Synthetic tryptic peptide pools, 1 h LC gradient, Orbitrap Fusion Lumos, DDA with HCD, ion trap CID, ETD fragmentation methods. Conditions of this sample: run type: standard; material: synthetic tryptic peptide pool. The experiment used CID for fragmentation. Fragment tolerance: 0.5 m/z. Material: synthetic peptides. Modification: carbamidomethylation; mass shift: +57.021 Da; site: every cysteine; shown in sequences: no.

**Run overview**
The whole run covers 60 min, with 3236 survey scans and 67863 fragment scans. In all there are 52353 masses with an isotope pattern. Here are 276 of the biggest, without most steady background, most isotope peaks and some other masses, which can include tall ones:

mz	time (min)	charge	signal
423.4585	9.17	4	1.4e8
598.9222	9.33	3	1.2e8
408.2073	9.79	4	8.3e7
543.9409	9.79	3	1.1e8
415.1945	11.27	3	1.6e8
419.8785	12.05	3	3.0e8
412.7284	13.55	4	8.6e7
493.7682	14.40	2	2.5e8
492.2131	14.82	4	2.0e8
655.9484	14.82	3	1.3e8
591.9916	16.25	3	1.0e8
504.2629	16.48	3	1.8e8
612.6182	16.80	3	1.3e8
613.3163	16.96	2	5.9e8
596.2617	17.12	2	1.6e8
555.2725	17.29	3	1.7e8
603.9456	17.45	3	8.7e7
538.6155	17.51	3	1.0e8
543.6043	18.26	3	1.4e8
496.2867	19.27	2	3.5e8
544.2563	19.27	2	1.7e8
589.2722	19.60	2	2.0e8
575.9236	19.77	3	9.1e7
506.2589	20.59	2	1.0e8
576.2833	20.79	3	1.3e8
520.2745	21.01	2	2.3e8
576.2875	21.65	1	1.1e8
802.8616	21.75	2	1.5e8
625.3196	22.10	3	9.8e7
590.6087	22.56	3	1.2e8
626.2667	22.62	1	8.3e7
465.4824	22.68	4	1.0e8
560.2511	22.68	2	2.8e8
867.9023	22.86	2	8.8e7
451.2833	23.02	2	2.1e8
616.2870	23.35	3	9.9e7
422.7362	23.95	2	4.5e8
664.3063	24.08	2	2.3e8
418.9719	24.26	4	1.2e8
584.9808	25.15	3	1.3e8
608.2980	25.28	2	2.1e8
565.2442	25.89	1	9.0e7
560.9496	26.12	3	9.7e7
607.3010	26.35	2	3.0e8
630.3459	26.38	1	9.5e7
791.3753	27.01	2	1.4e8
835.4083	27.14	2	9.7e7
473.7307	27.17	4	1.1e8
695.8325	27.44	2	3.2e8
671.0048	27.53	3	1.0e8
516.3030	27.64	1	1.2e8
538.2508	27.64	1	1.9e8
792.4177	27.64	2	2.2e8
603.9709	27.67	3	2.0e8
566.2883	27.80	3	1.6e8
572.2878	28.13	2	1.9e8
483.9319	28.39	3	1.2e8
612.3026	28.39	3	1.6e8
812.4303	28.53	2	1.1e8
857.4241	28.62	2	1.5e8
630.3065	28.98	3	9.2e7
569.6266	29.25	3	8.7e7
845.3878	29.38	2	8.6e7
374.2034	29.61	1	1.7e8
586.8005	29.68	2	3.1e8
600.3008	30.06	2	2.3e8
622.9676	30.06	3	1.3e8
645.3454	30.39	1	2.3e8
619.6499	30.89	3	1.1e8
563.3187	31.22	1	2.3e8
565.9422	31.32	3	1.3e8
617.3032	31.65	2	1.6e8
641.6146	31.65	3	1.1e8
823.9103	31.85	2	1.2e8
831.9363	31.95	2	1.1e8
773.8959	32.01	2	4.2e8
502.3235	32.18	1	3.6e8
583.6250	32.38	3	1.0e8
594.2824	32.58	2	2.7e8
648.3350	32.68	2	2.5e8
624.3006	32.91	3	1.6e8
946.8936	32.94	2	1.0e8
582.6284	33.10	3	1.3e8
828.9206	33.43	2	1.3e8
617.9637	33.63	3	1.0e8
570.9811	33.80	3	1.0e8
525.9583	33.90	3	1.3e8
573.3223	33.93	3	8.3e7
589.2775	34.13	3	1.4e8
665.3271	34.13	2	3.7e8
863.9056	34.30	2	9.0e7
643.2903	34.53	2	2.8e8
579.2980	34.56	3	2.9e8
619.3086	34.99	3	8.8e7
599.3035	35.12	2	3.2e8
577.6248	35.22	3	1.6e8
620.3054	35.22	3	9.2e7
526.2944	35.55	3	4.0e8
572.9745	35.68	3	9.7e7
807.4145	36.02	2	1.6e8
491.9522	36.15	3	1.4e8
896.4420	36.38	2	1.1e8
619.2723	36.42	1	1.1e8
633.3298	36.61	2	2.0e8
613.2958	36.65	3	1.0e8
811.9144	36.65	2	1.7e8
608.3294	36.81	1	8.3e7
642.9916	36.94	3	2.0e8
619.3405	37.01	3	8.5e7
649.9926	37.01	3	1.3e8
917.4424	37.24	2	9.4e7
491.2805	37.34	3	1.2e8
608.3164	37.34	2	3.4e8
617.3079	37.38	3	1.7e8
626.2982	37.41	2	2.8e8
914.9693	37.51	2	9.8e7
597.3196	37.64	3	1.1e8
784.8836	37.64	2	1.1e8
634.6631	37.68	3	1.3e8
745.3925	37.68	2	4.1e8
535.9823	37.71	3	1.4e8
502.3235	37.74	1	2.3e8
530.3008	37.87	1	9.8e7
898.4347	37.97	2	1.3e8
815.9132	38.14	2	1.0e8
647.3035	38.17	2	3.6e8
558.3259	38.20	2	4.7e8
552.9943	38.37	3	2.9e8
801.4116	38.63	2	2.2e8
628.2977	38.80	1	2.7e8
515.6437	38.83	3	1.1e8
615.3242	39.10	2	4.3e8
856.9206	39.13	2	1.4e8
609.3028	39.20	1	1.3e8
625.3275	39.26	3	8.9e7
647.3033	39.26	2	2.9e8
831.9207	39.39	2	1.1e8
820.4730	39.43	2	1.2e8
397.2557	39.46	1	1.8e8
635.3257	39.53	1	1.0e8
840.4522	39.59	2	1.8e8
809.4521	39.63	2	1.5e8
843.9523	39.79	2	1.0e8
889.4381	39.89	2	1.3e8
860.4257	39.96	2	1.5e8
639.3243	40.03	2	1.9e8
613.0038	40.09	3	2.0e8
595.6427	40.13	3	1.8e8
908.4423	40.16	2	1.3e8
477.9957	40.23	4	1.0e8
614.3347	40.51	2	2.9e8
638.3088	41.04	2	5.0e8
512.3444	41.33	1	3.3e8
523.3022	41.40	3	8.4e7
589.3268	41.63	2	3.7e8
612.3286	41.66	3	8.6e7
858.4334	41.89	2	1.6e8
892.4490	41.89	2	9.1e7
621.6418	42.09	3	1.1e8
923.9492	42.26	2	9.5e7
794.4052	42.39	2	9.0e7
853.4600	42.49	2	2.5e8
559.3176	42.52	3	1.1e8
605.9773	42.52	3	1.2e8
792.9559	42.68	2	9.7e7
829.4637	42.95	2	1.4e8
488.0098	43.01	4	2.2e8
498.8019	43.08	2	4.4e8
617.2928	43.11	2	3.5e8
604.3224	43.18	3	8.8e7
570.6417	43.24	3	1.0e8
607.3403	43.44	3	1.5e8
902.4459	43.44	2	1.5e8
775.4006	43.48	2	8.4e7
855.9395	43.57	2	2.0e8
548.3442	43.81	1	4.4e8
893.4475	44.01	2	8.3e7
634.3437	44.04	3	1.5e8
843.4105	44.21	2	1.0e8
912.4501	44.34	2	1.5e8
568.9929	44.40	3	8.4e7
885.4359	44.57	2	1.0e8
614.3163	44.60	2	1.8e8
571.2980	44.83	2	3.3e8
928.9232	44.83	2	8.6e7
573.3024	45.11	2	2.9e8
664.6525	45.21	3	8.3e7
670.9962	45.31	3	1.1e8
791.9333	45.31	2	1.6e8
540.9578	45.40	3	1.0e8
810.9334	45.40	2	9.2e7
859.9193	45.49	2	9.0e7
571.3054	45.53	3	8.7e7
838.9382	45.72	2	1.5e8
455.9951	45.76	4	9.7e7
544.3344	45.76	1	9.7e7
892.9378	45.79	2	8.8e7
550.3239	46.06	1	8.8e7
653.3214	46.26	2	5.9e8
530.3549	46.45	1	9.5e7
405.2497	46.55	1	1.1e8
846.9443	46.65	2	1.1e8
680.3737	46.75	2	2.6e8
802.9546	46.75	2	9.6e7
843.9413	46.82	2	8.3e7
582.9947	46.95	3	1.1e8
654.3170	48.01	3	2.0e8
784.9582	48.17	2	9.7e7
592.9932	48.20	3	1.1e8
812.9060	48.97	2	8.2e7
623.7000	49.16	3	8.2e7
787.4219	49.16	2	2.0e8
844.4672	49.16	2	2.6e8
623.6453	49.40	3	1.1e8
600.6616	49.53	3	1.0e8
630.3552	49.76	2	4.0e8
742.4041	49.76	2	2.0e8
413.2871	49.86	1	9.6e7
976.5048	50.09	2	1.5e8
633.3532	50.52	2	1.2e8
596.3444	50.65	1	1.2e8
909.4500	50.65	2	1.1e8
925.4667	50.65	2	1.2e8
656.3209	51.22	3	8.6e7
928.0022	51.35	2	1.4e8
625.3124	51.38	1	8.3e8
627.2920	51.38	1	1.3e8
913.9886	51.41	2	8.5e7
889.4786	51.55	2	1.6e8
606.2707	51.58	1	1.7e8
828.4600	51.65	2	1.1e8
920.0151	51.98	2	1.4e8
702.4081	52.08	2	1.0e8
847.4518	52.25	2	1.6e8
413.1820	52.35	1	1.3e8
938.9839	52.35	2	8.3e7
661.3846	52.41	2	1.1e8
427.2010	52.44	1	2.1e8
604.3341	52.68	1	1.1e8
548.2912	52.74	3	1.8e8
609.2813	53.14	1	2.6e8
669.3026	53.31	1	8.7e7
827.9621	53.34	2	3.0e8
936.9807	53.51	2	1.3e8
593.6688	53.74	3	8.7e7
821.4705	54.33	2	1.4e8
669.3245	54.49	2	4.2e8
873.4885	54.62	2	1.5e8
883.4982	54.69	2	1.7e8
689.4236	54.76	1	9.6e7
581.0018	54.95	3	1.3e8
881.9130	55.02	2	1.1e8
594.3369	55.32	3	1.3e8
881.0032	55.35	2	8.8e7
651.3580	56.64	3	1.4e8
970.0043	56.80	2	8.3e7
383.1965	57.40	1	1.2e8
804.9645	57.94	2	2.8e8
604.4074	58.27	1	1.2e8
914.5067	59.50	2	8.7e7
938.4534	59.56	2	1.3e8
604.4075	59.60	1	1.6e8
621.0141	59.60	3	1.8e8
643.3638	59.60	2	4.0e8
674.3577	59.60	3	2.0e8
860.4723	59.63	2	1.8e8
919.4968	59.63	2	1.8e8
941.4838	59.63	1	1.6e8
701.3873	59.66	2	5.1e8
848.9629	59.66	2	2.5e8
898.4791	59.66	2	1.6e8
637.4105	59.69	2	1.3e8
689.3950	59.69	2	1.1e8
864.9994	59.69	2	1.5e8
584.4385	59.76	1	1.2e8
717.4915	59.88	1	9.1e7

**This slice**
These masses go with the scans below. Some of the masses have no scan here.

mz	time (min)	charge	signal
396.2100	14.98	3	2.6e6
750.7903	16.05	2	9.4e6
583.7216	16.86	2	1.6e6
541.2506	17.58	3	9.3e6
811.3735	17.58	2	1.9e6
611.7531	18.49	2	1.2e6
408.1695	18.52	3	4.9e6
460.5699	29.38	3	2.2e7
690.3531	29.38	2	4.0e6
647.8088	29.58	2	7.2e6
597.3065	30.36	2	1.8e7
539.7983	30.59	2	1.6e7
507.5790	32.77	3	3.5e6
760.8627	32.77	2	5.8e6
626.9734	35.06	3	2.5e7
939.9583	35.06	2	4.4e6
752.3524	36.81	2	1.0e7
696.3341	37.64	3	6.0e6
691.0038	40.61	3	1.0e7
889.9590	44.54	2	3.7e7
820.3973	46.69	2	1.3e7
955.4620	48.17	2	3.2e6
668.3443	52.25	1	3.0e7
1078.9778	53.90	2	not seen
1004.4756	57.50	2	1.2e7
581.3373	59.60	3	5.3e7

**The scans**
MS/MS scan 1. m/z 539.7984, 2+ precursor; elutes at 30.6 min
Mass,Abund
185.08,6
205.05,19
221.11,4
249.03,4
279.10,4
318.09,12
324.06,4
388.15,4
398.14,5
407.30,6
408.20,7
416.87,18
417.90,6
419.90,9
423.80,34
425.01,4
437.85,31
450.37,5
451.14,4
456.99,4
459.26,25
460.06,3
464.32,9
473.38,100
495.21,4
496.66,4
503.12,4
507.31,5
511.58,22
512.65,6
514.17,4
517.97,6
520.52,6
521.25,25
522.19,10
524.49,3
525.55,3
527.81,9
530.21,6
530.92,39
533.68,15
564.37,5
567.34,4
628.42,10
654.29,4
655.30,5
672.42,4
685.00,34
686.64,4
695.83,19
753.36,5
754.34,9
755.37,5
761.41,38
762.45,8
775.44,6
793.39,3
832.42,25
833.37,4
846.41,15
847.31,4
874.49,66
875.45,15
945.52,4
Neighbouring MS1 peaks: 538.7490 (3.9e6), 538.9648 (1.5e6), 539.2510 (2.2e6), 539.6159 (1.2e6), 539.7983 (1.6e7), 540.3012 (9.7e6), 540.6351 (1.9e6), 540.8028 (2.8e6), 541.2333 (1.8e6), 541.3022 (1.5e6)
Assignments:
y2 +AD 205.05
y3 +L 318.09
y5 +PV 514.17
y7 +TG 672.42
b4 407.30
b8 761.41
b9 +L 874.49
b9++ 437.85
b10 +A 945.52
b10++ 473.38
y7-H2O 654.29
precursor-H2O++ 530.92
b8 M+1 762.45
b9 M+1 875.45
Ranked matches:
1) VGIHTGPVLAD	very strong, 99%

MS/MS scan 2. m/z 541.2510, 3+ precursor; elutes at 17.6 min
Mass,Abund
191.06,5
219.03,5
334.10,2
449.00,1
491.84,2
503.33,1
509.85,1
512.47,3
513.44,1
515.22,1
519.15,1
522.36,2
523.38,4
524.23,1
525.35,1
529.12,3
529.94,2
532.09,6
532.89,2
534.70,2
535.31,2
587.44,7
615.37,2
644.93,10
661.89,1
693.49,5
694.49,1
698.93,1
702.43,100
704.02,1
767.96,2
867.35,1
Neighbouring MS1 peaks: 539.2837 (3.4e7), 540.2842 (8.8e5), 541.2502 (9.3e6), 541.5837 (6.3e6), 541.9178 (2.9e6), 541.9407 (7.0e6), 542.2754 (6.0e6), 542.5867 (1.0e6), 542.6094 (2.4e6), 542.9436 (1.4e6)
Assignments:
y11++ 587.44
y12++ +D 644.93
y13++ +D 702.43
y14+++ +M 512.47
b2 +SM 219.03
y10-H2O++ 534.70
y13-H2O++ 693.49
a2 191.06
Ranked matches:
1) SMDDSGKASQEEPLK	strong, 90%

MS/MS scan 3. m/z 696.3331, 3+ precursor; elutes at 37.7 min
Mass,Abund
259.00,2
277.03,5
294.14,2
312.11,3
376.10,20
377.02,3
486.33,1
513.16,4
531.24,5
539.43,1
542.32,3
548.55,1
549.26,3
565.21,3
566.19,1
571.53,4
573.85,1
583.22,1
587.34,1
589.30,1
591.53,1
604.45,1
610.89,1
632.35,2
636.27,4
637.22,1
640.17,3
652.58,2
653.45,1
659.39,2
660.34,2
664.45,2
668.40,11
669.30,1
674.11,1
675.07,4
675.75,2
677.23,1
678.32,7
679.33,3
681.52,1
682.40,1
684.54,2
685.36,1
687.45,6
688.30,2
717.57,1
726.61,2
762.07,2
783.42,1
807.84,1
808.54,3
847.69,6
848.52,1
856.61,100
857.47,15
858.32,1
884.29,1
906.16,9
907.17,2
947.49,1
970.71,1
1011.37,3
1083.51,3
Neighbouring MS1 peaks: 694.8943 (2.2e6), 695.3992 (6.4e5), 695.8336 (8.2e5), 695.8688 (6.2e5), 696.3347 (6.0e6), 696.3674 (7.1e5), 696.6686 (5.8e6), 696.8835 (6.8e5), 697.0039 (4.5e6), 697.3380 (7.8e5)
Assignments:
y4 565.21
y5 +A 636.27
y15++ 856.61
y16++ +V 906.16
b2 +M(ox)E 277.03
b3 +V 376.10
b13++ 726.61
b14++ +A 762.07
y11-H2O++ 664.45
b3 M+1 377.02
y4 M+1 566.19
y5 M+1 637.22
Ranked matches:
1) M(ox)EVPPATKFGETFAFENR	strong, 90%

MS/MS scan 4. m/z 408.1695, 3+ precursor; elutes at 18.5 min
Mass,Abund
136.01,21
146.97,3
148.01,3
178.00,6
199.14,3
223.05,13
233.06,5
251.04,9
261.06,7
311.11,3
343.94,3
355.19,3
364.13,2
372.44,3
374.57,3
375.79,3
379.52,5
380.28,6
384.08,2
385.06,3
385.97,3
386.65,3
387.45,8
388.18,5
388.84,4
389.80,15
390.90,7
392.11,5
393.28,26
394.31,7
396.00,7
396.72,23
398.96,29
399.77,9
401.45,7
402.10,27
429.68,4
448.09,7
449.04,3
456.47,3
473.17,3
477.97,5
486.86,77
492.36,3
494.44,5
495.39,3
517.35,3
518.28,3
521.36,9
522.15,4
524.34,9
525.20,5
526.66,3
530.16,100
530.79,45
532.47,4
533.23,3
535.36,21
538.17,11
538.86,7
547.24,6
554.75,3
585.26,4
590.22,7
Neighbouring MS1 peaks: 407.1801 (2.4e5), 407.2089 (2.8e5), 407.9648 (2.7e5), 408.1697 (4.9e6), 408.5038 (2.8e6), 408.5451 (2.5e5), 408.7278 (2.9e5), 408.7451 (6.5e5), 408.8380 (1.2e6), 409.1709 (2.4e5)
Assignments:
y3 +YHE 448.09
y4 +H 585.26
y7++ +NCL 486.86
y8++ +S 530.16
b2 +YS 251.04
b8++ 538.17
y8-H2O++ 521.36
a2 223.05
imm. Y 136.01
y3 M+1 449.04
Ranked matches:
1) YSNCLHYHE	very strong, 98%

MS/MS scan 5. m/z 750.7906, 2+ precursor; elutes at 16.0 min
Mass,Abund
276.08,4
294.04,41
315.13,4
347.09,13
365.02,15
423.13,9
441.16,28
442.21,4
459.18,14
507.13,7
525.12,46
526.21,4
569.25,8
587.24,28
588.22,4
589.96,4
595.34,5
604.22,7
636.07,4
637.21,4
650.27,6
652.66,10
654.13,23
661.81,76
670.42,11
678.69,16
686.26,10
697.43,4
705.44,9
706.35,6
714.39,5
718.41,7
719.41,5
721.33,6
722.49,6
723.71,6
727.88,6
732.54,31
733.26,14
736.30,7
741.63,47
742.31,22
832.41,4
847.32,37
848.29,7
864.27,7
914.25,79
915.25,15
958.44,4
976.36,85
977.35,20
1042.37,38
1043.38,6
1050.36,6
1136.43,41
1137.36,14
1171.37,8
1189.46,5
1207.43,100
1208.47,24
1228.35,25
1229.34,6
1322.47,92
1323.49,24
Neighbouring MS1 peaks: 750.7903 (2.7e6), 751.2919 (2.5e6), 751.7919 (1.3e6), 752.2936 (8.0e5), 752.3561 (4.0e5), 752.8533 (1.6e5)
Assignments:
y2 +DC 294.04
y3 +A 365.02
y4 +C 525.12
y5 +E 654.13
y7 +PY 914.25
y8 +K 1042.37
y9 +E 1171.37
y10 +G 1228.35
y11++ +A 650.27
y12++ +G 678.69
b6 459.18
b7 +K 587.24
b9 +PY 847.32
b10 +E 976.36
b11 +C 1136.43
b12 +A 1207.43
b12++ 604.22
b13 +D 1322.47
b13++ 661.81
y2-H2O 276.08
y3-H2O 347.09
y4-H2O 507.13
y5-H2O 636.07
b6-H2O 441.16
b7-H2O 569.25
b10-H2O 958.44
b12-H2O 1189.46
precursor-H2O++ 741.63
b6-H2O M+1 442.21
y4 M+1 526.21
b7 M+1 588.22
b9 M+1 848.29
y7 M+1 915.25
b10 M+1 977.35
y8 M+1 1043.38
b11 M+1 1137.36
b12 M+1 1208.47
y10 M+1 1229.34
b13 M+1 1323.49
Ranked matches:
1) GSGAGEKPYECADC	very strong, 99%

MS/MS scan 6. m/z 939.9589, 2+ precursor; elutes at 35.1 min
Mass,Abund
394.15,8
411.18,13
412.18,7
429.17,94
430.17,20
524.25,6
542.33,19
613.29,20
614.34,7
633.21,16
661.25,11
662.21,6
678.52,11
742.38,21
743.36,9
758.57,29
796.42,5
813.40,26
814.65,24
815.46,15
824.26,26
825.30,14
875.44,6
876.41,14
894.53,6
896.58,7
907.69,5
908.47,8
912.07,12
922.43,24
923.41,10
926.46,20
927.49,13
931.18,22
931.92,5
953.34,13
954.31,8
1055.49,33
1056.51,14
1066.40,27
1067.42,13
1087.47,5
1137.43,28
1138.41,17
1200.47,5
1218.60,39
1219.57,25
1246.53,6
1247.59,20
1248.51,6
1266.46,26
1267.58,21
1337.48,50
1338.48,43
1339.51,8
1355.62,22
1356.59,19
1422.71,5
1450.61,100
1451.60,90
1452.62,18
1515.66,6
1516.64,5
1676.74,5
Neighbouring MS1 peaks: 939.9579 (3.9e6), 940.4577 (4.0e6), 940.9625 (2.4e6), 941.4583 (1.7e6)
Assignments:
y4 429.17
y5 +L 542.33
y6 +A 613.29
y7 +E 742.38
y8 +A 813.40
y9 +L 926.46
y10 +E 1055.49
y11 +Y 1218.60
y12 +H 1355.62
y12++ 678.52
y13 +C 1515.66
y13++ 758.57
y15++ +YL 896.58
b5 661.25
b6 +Y 824.26
b7 +E 953.34
b8 +L 1066.40
b9 +A 1137.43
b10 +E 1266.46
b11 +A 1337.48
b12 +L 1450.61
y4-H2O 411.18
y9-H2O 908.47
y11-H2O 1200.47
a5 633.21
a12 1422.71
precursor-H2O++ 931.18
y4 M+1 430.17
y6 M+1 614.34
b5 M+1 662.21
y7 M+1 743.36
b6 M+1 825.30
y9 M+1 927.49
b7 M+1 954.31
y10 M+1 1056.51
b8 M+1 1067.42
b9 M+1 1138.41
y11 M+1 1219.57
b10 M+1 1267.58
b11 M+1 1338.48
y12 M+1 1356.59
b12 M+1 1451.60
y13 M+1 1516.64
Ranked matches:
1) SYLCHYELAEALPQGK	very strong, 99%

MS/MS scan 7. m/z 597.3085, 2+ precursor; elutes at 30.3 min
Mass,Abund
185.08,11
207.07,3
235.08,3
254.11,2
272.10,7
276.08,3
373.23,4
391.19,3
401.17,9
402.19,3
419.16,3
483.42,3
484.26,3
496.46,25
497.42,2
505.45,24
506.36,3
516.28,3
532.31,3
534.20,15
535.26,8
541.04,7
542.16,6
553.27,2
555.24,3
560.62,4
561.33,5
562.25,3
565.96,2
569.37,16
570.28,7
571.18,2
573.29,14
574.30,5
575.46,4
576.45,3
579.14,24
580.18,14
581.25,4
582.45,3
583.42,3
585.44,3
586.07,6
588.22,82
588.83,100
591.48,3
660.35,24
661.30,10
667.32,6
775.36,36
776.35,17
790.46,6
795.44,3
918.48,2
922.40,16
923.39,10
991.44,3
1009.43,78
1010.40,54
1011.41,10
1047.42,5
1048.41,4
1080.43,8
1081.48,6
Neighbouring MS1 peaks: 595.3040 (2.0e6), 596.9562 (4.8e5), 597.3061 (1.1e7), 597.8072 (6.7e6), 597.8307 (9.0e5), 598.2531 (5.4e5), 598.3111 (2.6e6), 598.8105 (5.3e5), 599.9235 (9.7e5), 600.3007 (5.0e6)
Assignments:
y2 +EK 276.08
y5 +PSL 573.29
y6 +S 660.35
y7 +D 775.36
y8 +F 922.40
y9 +S 1009.43
y9++ 505.45
y10 +A 1080.43
b2 +IA 185.08
b3 +S 272.10
b4 +F 419.16
b5 +D 534.20
b9 918.48
b10 +E 1047.42
y5-H2O 555.24
y9-H2O 991.44
y9-H2O++ 496.46
b3-H2O 254.11
b4-H2O 401.17
b5-H2O 516.28
a4 391.19
precursor-H2O++ 588.22
y5 M+1 574.30
y6 M+1 661.30
y7 M+1 776.35
y8 M+1 923.39
y9 M+1 1010.40
b10 M+1 1048.41
y10 M+1 1081.48
Ranked matches:
1) IASFDSPSLEK	very strong, 99%

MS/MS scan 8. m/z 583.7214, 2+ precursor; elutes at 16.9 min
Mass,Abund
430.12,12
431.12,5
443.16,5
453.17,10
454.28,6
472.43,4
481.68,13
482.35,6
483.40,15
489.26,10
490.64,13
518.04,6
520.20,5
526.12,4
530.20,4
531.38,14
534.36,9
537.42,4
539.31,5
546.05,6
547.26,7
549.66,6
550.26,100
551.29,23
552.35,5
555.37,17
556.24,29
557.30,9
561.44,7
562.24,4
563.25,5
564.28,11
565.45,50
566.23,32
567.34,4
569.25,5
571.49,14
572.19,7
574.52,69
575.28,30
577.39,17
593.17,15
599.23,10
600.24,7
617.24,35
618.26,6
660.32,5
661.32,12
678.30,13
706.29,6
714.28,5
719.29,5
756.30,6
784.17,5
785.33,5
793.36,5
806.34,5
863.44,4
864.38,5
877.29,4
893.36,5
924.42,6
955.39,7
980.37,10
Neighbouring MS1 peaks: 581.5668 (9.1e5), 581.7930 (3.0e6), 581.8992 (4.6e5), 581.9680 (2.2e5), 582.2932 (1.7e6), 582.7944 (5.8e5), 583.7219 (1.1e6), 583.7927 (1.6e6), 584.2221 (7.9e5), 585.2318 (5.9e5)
Assignments:
y3 +CHN 430.12
y4 +Y 593.17
y5 +L 706.29
y7 +GN 877.29
b4-H2O 443.16
b5-H2O 556.24
b6-H2O 719.29
precursor-H2O++ 574.52
b5-H2O M+1 557.30
Ranked matches:
1) ECGNLYCHN	very strong, 99%

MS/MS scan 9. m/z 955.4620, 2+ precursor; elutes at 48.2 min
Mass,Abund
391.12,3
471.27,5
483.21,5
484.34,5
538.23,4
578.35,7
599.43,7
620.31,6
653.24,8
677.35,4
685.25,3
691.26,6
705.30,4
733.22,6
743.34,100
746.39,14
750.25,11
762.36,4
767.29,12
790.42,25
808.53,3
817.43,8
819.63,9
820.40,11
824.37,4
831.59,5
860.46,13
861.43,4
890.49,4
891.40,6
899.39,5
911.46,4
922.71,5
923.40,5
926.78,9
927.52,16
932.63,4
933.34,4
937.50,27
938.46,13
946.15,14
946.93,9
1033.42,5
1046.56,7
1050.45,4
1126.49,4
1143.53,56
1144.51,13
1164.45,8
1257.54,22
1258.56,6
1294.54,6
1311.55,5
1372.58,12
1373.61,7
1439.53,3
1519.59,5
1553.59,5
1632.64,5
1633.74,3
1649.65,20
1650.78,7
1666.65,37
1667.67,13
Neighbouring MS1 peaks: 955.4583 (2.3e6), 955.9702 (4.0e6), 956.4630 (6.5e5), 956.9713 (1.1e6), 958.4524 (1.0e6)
Assignments:
y4 471.27
y5 +Q 599.43
y6 +F 746.39
y7 +N 860.46
y8 +W 1046.56
y9 +P 1143.53
y10 +N 1257.54
y11 +D 1372.58
y12 +F 1519.59
y13++ +N 817.43
b3 +LYN 391.12
b4 +F 538.23
b5 +D 653.24
b6 +N 767.29
b8 +PW 1050.45
b9 +N 1164.45
b10 +F 1311.55
b11 +Q 1439.53
b12 +N 1553.59
b13 +I 1666.65
y9-NH3 1126.49
b6-NH3 750.25
b8-NH3 1033.42
b10-NH3 1294.54
b13-NH3 1649.65
y7 M+1 861.43
y9 M+1 1144.51
y10 M+1 1258.56
y11 M+1 1373.61
b13-NH3 M+1 1650.78
b13 M+1 1667.67
Ranked matches:
1) LYNFDNPWNFQNIPK	very strong, 99%

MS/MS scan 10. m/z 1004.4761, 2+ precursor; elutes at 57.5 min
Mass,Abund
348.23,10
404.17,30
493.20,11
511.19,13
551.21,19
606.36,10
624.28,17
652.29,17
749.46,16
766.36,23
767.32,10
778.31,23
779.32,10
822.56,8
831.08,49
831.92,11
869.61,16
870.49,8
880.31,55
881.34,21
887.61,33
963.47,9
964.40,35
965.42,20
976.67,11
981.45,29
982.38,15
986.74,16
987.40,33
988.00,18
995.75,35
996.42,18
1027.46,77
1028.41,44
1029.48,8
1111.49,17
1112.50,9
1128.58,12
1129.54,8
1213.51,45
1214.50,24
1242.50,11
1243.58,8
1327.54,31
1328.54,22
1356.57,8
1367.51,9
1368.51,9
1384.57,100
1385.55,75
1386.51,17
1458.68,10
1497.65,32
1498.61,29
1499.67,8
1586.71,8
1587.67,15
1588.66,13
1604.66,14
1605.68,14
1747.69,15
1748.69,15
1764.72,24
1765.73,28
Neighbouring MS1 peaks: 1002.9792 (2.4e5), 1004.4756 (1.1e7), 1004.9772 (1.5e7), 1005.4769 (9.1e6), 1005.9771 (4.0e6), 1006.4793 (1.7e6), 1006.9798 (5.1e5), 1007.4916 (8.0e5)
Assignments:
y3 +CPK 404.17
y4 +F 551.21
y5 +T 652.29
y6 +N 766.36
y7 +N 880.31
y8 +F 1027.46
y9 +W 1213.51
y10 +N 1327.54
y11 +G 1384.57
y12 +L 1497.65
y12++ 749.46
y13++ +Y 831.08
y14++ +L 887.61
b3 +SFL 348.23
b4 +Y 511.19
b5 +L 624.28
b8 +GNW 981.45
b9 +F 1128.58
b10 +N 1242.50
b11 +N 1356.57
b13 +TF 1604.66
b14 +C 1764.72
y11-NH3 1367.51
b4-H2O 493.20
b5-H2O 606.36
b7-NH3 778.31
b8-H2O 963.47
b8-NH3 964.40
b9-NH3 1111.49
b13-H2O 1586.71
b13-NH3 1587.67
b14-NH3 1747.69
precursor-H2O++ 995.75
b7-NH3 M+1 779.32
y7 M+1 881.34
b8-NH3 M+1 965.42
b8 M+1 982.38
y8 M+1 1028.41
b9-NH3 M+1 1112.50
b9 M+1 1129.54
y9 M+1 1214.50
b10 M+1 1243.58
y10 M+1 1328.54
y11-NH3 M+1 1368.51
y11 M+1 1385.55
y12 M+1 1498.61
b13-NH3 M+1 1588.66
b13 M+1 1605.68
b14-NH3 M+1 1748.69
b14 M+1 1765.73
Ranked matches:
1) SFLYLGNWFNNTFCPK	very strong, 99%

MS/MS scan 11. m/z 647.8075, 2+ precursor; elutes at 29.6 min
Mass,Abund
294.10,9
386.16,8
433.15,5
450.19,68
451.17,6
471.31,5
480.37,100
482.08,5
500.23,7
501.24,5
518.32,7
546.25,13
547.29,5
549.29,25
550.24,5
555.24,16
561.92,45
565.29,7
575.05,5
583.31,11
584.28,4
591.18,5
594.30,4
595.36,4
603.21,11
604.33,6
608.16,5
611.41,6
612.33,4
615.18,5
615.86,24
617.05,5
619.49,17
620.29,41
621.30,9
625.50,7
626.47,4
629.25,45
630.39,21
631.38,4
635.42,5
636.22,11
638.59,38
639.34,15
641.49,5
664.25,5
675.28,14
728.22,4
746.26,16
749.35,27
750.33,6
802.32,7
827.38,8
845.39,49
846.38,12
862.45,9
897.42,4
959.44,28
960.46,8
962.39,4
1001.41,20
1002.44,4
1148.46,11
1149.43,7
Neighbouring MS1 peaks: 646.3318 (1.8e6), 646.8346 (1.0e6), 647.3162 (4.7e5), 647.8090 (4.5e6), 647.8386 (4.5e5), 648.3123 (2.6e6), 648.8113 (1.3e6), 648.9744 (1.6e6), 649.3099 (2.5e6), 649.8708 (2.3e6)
Assignments:
y2 +M(ox)Q 294.10
y3 +R 450.19
y4 +V 549.29
y5 +A 620.29
y6 +E 749.35
y7 +L 862.45
y8 +P 959.44
y8++ 480.37
y9++ +Y 561.92
y10++ +D 619.49
b5 546.25
b6 +E 675.28
b7 +A 746.26
b8 +V 845.39
b9 +R 1001.41
b10 +M(ox) 1148.46
y5-NH3 603.21
b7-H2O 728.22
b8-H2O 827.38
a5 518.32
precursor-H2O++ 638.59
y3 M+1 451.17
b5 M+1 547.29
y4 M+1 550.24
y5 M+1 621.30
y6 M+1 750.33
b8 M+1 846.38
y8 M+1 960.46
b9 M+1 1002.44
b10 M+1 1149.43
Ranked matches:
1) GDYPLEAVRM(ox)Q	very strong, 99%

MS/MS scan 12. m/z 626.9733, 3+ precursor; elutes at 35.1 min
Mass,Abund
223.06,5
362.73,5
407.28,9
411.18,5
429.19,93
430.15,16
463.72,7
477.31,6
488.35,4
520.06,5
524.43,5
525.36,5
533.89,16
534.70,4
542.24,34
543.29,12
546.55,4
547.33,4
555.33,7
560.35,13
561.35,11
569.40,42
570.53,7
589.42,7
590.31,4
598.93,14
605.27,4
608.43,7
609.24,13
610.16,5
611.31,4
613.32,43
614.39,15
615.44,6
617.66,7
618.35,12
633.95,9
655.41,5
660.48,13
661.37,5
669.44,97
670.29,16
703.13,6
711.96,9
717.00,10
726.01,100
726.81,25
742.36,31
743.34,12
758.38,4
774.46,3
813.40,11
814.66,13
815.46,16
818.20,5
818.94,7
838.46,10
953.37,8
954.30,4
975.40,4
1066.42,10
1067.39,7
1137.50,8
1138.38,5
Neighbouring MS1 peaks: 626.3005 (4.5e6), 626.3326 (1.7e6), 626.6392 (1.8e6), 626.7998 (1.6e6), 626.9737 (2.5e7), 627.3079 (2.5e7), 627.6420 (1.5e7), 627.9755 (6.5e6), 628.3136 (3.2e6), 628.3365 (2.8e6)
Same neutral mass as scan 6, at another charge and at about the same time. Recurring here: scan 6's b8, b9, y4, y5, y6, y7, y8 and y13++.
Assignments:
y4 429.19
y5 +L 542.24
y6 +A 613.32
y7 +E 742.36
y8 +A 813.40
y8++ 407.28
y9++ +L 463.72
y13++ 758.38
b7 953.37
b7++ 477.31
b8 +L 1066.42
b8++ 533.89
b9 +A 1137.50
b9++ 569.40
b10++ +E 633.95
b11++ +A 669.44
b12++ +L 726.01
b13++ +P 774.46
b14++ +Q 838.46
y4-H2O 411.18
b9-H2O++ 560.35
b11-H2O++ 660.48
b12-H2O++ 717.00
a2 223.06
y4 M+1 430.15
y5 M+1 543.29
y6 M+1 614.39
y7 M+1 743.34
b7 M+1 954.30
b8 M+1 1067.39
b9 M+1 1138.38
Ranked matches:
1) SYLCHYELAEALPQGK	very strong, 99%

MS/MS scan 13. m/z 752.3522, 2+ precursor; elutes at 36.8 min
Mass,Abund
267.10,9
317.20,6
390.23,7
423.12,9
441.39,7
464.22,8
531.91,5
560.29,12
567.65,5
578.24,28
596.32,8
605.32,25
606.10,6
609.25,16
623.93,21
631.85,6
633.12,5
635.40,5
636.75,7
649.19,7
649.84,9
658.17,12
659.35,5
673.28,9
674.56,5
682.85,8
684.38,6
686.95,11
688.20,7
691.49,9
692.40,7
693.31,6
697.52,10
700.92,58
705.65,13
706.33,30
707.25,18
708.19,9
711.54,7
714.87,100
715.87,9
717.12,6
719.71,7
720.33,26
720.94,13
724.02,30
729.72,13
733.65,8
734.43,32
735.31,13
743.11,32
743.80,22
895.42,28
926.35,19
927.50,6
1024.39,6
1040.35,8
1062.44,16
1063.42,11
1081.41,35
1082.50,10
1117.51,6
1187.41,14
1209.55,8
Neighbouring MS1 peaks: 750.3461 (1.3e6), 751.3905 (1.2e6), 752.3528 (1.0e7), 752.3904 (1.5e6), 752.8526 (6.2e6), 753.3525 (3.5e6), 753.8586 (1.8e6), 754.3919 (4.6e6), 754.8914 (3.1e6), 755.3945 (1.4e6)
Assignments:
y3 +KLG 317.20
y4 +M(ox) 464.22
y5 +N 578.24
y8 +FGL 895.42
y9 +E 1024.39
y10 +G 1081.41
y11 +Q 1209.55
y11++ 605.32
y12++ +Y 686.95
b3 +MYQ 423.12
b5 +GE 609.25
b8 +FGL 926.35
b9 +N 1040.35
b10 +M(ox) 1187.41
b12++ +KL 714.87
y5-H2O 560.29
y6-H2O 673.28
a2 267.10
precursor-H2O++ 743.11
b8 M+1 927.50
y10 M+1 1082.50
Ranked matches:
1) MYQGEFGLNM(ox)KLG	very strong, 99%

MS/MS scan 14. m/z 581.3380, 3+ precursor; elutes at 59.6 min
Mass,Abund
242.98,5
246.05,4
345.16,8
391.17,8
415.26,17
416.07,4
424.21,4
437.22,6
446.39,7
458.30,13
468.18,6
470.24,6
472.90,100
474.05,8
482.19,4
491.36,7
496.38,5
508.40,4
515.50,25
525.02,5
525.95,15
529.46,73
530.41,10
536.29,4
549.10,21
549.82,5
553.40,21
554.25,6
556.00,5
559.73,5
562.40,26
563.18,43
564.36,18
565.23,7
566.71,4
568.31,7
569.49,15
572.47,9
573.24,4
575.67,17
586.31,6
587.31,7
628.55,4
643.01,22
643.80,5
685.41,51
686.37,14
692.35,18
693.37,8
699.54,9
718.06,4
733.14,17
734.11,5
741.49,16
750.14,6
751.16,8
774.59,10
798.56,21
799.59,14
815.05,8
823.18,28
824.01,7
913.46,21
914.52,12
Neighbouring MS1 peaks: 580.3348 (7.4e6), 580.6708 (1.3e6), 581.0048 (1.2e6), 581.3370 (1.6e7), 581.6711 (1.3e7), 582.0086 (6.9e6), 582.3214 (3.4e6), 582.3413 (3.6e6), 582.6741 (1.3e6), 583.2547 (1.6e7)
Assignments:
y2 +AR 246.05
y3 +V 345.16
y4 +L 458.30
y5 +Q 586.31
y6 +V 685.41
y7 +I 798.56
y8 +D 913.46
y9++ +H 525.95
y13++ 718.06
y14++ +L 774.59
y15++ +P 823.18
y15+++ 549.10
b4 437.22
b5 +A 508.40
b7 +AI 692.35
b8++ +H 415.26
b9++ +D 472.90
b10++ +I 529.46
b12++ +VQ 643.01
b13++ +L 699.54
y5-H2O 568.31
precursor-H2O+++ 575.67
y6 M+1 686.37
b7 M+1 693.37
y8 M+1 914.52
Ranked matches:
1) PPLEAAIHDIVQLVAR	very strong, 99%

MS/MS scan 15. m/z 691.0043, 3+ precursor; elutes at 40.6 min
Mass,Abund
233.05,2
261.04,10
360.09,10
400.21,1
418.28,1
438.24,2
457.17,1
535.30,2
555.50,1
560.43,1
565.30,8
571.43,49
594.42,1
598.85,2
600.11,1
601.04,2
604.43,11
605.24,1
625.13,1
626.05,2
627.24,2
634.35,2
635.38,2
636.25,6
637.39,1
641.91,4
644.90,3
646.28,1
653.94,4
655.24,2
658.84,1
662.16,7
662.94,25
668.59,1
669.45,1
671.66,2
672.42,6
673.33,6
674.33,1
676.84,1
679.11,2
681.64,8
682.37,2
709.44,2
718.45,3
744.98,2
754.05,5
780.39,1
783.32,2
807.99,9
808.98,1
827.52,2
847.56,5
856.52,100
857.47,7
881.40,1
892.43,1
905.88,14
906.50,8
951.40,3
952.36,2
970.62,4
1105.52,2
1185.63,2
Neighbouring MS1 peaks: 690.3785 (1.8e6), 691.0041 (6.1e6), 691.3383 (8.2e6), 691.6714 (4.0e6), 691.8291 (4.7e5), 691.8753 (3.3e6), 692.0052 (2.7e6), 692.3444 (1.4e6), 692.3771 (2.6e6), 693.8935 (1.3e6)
Relative to scan 3, the neutral mass is about 15.99 Da lighter. Recurring here: that scan's y4, y5, y15++ and y16++. Shifted by that mass, divided by the ion's charge: scan 3's b2 to 261.04, b3 to 360.09, b13++ to 718.45, b14++ to 754.05.
Assignments:
y4 565.30
y5 +A 636.25
y6 +F 783.32
y14++ 807.99
y15++ +P 856.52
y15+++ 571.43
y16++ +V 905.88
y16+++ 604.43
y17++ +E 970.62
b2 +ME 261.04
b3 +V 360.09
b12++ 644.90
b13++ +F 718.45
b14++ +A 754.05
b15++ +F 827.52
y15-H2O++ 847.56
a2 233.05
y5 M+1 637.39
Ranked matches:
1) MEVPPATKFGETFAFENR	very strong, 99%

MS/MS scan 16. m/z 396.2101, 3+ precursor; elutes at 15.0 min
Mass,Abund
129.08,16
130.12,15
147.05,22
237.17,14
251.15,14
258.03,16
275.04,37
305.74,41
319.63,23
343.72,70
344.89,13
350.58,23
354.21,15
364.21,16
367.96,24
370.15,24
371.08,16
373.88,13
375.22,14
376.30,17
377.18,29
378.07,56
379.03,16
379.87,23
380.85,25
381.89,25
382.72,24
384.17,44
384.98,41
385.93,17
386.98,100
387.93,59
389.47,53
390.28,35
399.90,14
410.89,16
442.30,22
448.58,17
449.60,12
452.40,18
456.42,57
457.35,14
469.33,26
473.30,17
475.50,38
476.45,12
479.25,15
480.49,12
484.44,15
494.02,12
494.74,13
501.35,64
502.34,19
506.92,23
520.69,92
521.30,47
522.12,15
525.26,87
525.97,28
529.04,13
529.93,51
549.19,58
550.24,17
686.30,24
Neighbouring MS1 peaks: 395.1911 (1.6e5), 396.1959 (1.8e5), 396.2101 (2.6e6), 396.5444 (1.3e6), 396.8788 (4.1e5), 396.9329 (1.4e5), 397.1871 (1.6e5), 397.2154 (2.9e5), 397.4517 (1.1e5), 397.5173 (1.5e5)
Assignments:
y1 +K 147.05
y4 +CLE 549.19
y5 +H 686.30
y5++ 343.72
y8++ +HLL 525.26
b4 501.35
b4++ 251.15
b5++ +H 319.63
b7++ +CL 456.42
b8++ +E 520.69
b3-H2O 370.15
b2 or y4++ 275.04
b4 M+1 502.34
y4 M+1 550.24
Ranked matches:
1) HHLLHCLEK	very strong, 99%

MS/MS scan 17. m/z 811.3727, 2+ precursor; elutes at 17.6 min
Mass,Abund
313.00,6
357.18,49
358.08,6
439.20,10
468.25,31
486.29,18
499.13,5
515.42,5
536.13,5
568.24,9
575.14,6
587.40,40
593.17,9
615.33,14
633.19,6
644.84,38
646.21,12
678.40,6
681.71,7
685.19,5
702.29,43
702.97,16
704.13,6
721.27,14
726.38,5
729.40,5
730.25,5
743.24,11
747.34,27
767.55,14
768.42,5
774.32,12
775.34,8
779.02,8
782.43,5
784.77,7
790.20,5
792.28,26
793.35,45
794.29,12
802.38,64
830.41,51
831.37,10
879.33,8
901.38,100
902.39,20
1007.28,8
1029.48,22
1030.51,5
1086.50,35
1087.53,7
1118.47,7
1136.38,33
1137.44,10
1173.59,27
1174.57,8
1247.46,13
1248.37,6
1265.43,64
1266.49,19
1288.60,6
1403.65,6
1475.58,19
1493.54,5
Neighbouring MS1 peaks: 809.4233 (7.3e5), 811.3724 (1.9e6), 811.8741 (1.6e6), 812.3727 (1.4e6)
Same neutral mass as scan 2, at another charge and at about the same time. Recurring here: that scan's y11++, y12++ and y13++.
Assignments:
y3 +PLK 357.18
y4 +E 486.29
y5 +E 615.33
y6 +Q 743.24
y7 +S 830.41
y8 +A 901.38
y9 +K 1029.48
y9++ 515.42
y10 +G 1086.50
y11 +S 1173.59
y11++ 587.40
y12 +D 1288.60
y12++ 644.84
y13 +D 1403.65
y13++ 702.29
b5 536.13
b6 +G 593.17
b7 +K 721.27
b8 +A 792.28
b9 +S 879.33
b10 +Q 1007.28
b11 +E 1136.38
b12 +E 1265.43
b12++ 633.19
b13++ +P 681.71
b14 +L 1475.58
y4-H2O 468.25
y6-NH3 726.38
b6-H2O 575.14
b8-H2O 774.32
b11-H2O 1118.47
b12-H2O 1247.46
precursor-H2O++ 802.38
y3 M+1 358.08
y7 M+1 831.37
y8 M+1 902.39
y9 M+1 1030.51
y10 M+1 1087.53
b11 M+1 1137.44
y11 M+1 1174.57
b12 M+1 1266.49
Ranked matches:
1) SMDDSGKASQEEPLK	very strong, 99%

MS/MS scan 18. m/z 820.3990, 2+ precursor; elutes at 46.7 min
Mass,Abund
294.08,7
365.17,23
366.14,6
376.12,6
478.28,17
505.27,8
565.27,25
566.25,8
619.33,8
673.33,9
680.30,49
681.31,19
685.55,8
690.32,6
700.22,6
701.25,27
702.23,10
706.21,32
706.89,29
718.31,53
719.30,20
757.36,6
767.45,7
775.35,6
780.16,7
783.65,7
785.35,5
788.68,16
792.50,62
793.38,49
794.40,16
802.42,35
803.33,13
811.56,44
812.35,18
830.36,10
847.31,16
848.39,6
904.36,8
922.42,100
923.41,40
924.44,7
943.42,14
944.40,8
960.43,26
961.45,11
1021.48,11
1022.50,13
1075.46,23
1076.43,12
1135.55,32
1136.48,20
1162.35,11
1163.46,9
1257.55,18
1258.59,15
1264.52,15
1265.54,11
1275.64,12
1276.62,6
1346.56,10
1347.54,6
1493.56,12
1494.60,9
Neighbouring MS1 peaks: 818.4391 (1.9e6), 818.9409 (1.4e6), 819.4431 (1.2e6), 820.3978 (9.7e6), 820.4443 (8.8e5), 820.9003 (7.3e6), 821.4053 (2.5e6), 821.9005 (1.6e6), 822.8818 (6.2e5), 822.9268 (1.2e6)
Assignments:
y2 +M(ox)K 294.08
y3 +A 365.17
y4 +I 478.28
y5 +S 565.27
y6 +D 680.30
y7 +L 793.38
y8 +E 922.42
y9 +V 1021.48
y10 +N 1135.55
y11 +E 1264.52
y12++ +F 706.21
b3 +DLF 376.12
b4 +E 505.27
b5 +N 619.33
b6 +V 718.31
b7 +E 847.31
b8 +L 960.43
b9 +D 1075.46
b10 +S 1162.35
b11 +I 1275.64
b12 +A 1346.56
b13 +M(ox) 1493.56
y7-H2O 775.35
y8-H2O 904.36
b6-H2O 700.22
b6-NH3 701.25
b7-NH3 830.36
b8-NH3 943.42
b11-H2O 1257.55
a6 690.32
precursor-H2O++ 811.56
y3 M+1 366.14
y5 M+1 566.25
y6 M+1 681.31
b6-NH3 M+1 702.23
b6 M+1 719.30
y7 M+1 794.40
b7 M+1 848.39
y8 M+1 923.41
b8-NH3 M+1 944.40
b8 M+1 961.45
b9 M+1 1076.43
y10 M+1 1136.48
b10 M+1 1163.46
y11 M+1 1265.54
b11 M+1 1276.62
b12 M+1 1347.54
b13 M+1 1494.60
Ranked matches:
1) DLFENVELDSIAM(ox)K	very strong, 99%

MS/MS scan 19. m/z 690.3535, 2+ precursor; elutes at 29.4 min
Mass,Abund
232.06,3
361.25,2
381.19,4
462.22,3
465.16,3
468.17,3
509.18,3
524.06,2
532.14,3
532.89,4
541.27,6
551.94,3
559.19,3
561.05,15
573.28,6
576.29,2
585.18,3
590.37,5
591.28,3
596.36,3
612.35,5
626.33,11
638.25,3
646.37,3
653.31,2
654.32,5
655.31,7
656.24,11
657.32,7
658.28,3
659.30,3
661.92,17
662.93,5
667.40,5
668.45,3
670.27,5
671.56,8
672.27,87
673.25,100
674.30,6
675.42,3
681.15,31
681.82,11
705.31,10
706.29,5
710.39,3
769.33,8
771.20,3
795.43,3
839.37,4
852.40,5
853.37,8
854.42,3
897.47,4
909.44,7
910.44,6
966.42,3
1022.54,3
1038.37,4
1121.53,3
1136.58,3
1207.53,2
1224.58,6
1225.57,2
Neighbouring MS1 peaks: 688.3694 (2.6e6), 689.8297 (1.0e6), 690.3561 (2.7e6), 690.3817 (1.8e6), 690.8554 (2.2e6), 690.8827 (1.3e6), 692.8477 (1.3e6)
Assignments:
y5 541.27
y6 +E 670.27
y7 +V 769.33
y8 +K 897.47
y10++ +TF 573.28
b6 710.39
b7 +E 839.37
b8 +A 910.44
b11 +SNL 1224.58
y6-NH3 653.31
b4-H2O 465.16
b11-NH3 1207.53
precursor-H2O++ 681.15
b11 M+1 1225.57
Ranked matches:
1) AYTFKVEASNLH	very strong, 99%

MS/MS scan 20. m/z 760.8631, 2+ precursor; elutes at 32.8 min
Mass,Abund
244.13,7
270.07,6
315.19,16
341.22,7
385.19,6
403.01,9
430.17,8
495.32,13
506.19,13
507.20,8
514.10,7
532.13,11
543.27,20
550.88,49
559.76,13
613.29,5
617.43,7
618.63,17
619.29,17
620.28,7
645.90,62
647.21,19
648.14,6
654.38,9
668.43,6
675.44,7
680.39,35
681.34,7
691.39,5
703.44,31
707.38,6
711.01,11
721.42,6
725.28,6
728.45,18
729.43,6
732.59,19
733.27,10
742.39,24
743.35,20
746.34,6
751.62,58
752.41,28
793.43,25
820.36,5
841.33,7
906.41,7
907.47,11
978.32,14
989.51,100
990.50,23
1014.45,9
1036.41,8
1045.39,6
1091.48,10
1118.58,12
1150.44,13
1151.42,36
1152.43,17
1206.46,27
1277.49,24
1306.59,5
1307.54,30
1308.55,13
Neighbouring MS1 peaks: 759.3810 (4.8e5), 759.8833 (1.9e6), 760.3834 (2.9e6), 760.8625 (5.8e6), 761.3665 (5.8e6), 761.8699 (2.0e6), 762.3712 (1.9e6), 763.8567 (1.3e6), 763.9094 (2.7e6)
Assignments:
y2 +PK 244.13
y3 +A 315.19
y4 +D 430.17
y5 +L 543.27
y6 +H 680.39
y7 +L 793.43
y9 +PV 989.51
y9++ 495.32
y10 +E 1118.58
y10++ 559.76
y11++ +D 617.43
y12++ +G 645.90
y13++ +D 703.44
b4 403.01
b5 +E 532.13
b8 +PVL 841.33
b9 +H 978.32
b10 +L 1091.48
b11 +D 1206.46
b12 +A 1277.49
y10-H2O++ 550.88
b3-H2O 270.07
b4-H2O 385.19
b5-H2O 514.10
precursor-H2O++ 751.62
y6 M+1 681.34
y9 M+1 990.50
Ranked matches:
1) DDGDEPVLHLDAPK	very strong, 99%

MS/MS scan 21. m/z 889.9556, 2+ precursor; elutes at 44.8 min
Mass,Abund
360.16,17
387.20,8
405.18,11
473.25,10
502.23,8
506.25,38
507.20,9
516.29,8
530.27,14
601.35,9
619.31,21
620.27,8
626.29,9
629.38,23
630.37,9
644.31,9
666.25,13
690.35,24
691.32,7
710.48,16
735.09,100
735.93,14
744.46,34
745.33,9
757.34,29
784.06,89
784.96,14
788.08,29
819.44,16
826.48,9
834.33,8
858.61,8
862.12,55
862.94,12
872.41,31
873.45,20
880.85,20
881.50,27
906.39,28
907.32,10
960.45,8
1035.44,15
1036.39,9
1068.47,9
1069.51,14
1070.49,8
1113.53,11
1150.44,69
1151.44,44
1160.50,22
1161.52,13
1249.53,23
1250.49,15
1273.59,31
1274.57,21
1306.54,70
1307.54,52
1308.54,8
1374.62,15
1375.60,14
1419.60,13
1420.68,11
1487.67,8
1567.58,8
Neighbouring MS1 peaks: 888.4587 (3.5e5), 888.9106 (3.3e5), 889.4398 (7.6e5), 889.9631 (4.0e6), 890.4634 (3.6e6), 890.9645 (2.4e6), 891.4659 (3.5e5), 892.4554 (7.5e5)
Assignments:
y3 +EEK 405.18
y4 +T 506.25
y5 +L 619.31
y6 +A 690.35
y7 +E 819.44
y8 +S 906.39
y9 +E 1035.44
y10 +D 1150.44
y11 +V 1249.53
y12 +G 1306.54
y13 +L 1419.60
y13++ 710.48
y14++ +F 784.06
b3 +VIF 360.16
b4 +L 473.25
b5 +G 530.27
b6 +V 629.38
b7 +D 744.46
b8 +E 873.45
b9 +S 960.45
b11 +EA 1160.50
b12 +L 1273.59
b13 +T 1374.62
y3-H2O 387.20
a5 502.23
a6 601.35
precursor-H2O++ 880.85
y4 M+1 507.20
y5 M+1 620.27
b6 M+1 630.37
y6 M+1 691.32
b7 M+1 745.33
y8 M+1 907.32
y9 M+1 1036.39
y10 M+1 1151.44
b11 M+1 1161.52
y11 M+1 1250.49
b12 M+1 1274.57
y12 M+1 1307.54
b13 M+1 1375.60
y13 M+1 1420.68
Ranked matches:
1) VIFLGVDESEALTEEK	very strong, 99%

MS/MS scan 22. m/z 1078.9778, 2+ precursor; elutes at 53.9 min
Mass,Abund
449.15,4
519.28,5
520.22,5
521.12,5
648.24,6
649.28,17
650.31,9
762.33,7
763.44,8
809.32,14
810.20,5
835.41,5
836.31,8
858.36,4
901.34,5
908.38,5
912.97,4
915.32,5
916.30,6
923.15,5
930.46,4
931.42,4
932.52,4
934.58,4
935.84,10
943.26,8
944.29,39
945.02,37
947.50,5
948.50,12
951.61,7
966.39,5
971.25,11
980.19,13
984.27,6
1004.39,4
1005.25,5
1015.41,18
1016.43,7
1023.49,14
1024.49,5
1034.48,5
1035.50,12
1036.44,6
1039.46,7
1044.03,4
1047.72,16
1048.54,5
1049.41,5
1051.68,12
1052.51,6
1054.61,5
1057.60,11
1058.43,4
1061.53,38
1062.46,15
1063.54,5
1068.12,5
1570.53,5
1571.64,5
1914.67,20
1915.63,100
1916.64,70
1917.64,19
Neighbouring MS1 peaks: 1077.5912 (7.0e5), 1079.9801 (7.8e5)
Assignments: -
Ranked matches: no reliable match

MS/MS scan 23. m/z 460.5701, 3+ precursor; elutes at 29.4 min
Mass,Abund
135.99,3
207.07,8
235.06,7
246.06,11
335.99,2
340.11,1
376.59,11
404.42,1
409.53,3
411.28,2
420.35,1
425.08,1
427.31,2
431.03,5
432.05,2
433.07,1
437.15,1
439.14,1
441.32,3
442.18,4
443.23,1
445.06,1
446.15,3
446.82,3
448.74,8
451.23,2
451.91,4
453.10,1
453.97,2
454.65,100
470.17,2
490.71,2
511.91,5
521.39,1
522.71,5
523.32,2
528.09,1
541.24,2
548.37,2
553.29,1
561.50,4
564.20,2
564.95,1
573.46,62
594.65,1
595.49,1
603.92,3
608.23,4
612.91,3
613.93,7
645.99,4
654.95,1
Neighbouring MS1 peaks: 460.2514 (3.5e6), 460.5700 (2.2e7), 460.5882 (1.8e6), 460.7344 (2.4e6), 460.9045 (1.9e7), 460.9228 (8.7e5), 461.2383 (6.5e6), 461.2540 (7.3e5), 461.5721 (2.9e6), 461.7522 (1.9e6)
Assignments:
y5 541.24
y9++ 522.71
y10++ +T 573.46
b2 +AY 235.06
b11++ 612.91
a2 207.07
precursor-H2O+++ 454.65
imm. Y 135.99
Ranked matches:
1) AYTFKVEASNLH	very strong, 99%

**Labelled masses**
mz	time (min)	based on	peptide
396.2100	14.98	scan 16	HHLLHCLEK
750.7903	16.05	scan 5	GSGAGEKPYECADC
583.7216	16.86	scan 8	ECGNLYCHN
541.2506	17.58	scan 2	SMDDSGKASQEEPLK
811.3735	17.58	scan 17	SMDDSGKASQEEPLK
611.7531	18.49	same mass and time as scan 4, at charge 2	YSNCLHYHE
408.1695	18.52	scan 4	YSNCLHYHE
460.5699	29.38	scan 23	AYTFKVEASNLH
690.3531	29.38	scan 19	AYTFKVEASNLH
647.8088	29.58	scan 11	GDYPLEAVRM(ox)Q
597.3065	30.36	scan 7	IASFDSPSLEK
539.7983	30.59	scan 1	VGIHTGPVLAD
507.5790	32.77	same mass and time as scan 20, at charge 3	DDGDEPVLHLDAPK
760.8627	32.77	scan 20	DDGDEPVLHLDAPK
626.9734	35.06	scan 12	SYLCHYELAEALPQGK
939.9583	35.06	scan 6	SYLCHYELAEALPQGK
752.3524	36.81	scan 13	MYQGEFGLNM(ox)KLG
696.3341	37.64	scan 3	M(ox)EVPPATKFGETFAFENR
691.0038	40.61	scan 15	MEVPPATKFGETFAFENR
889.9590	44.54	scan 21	VIFLGVDESEALTEEK
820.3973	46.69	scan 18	DLFENVELDSIAM(ox)K
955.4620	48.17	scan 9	LYNFDNPWNFQNIPK
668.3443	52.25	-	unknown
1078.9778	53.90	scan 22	unknown
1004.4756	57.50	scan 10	SFLYLGNWFNNTFCPK
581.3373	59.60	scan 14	PPLEAAIHDIVQLVAR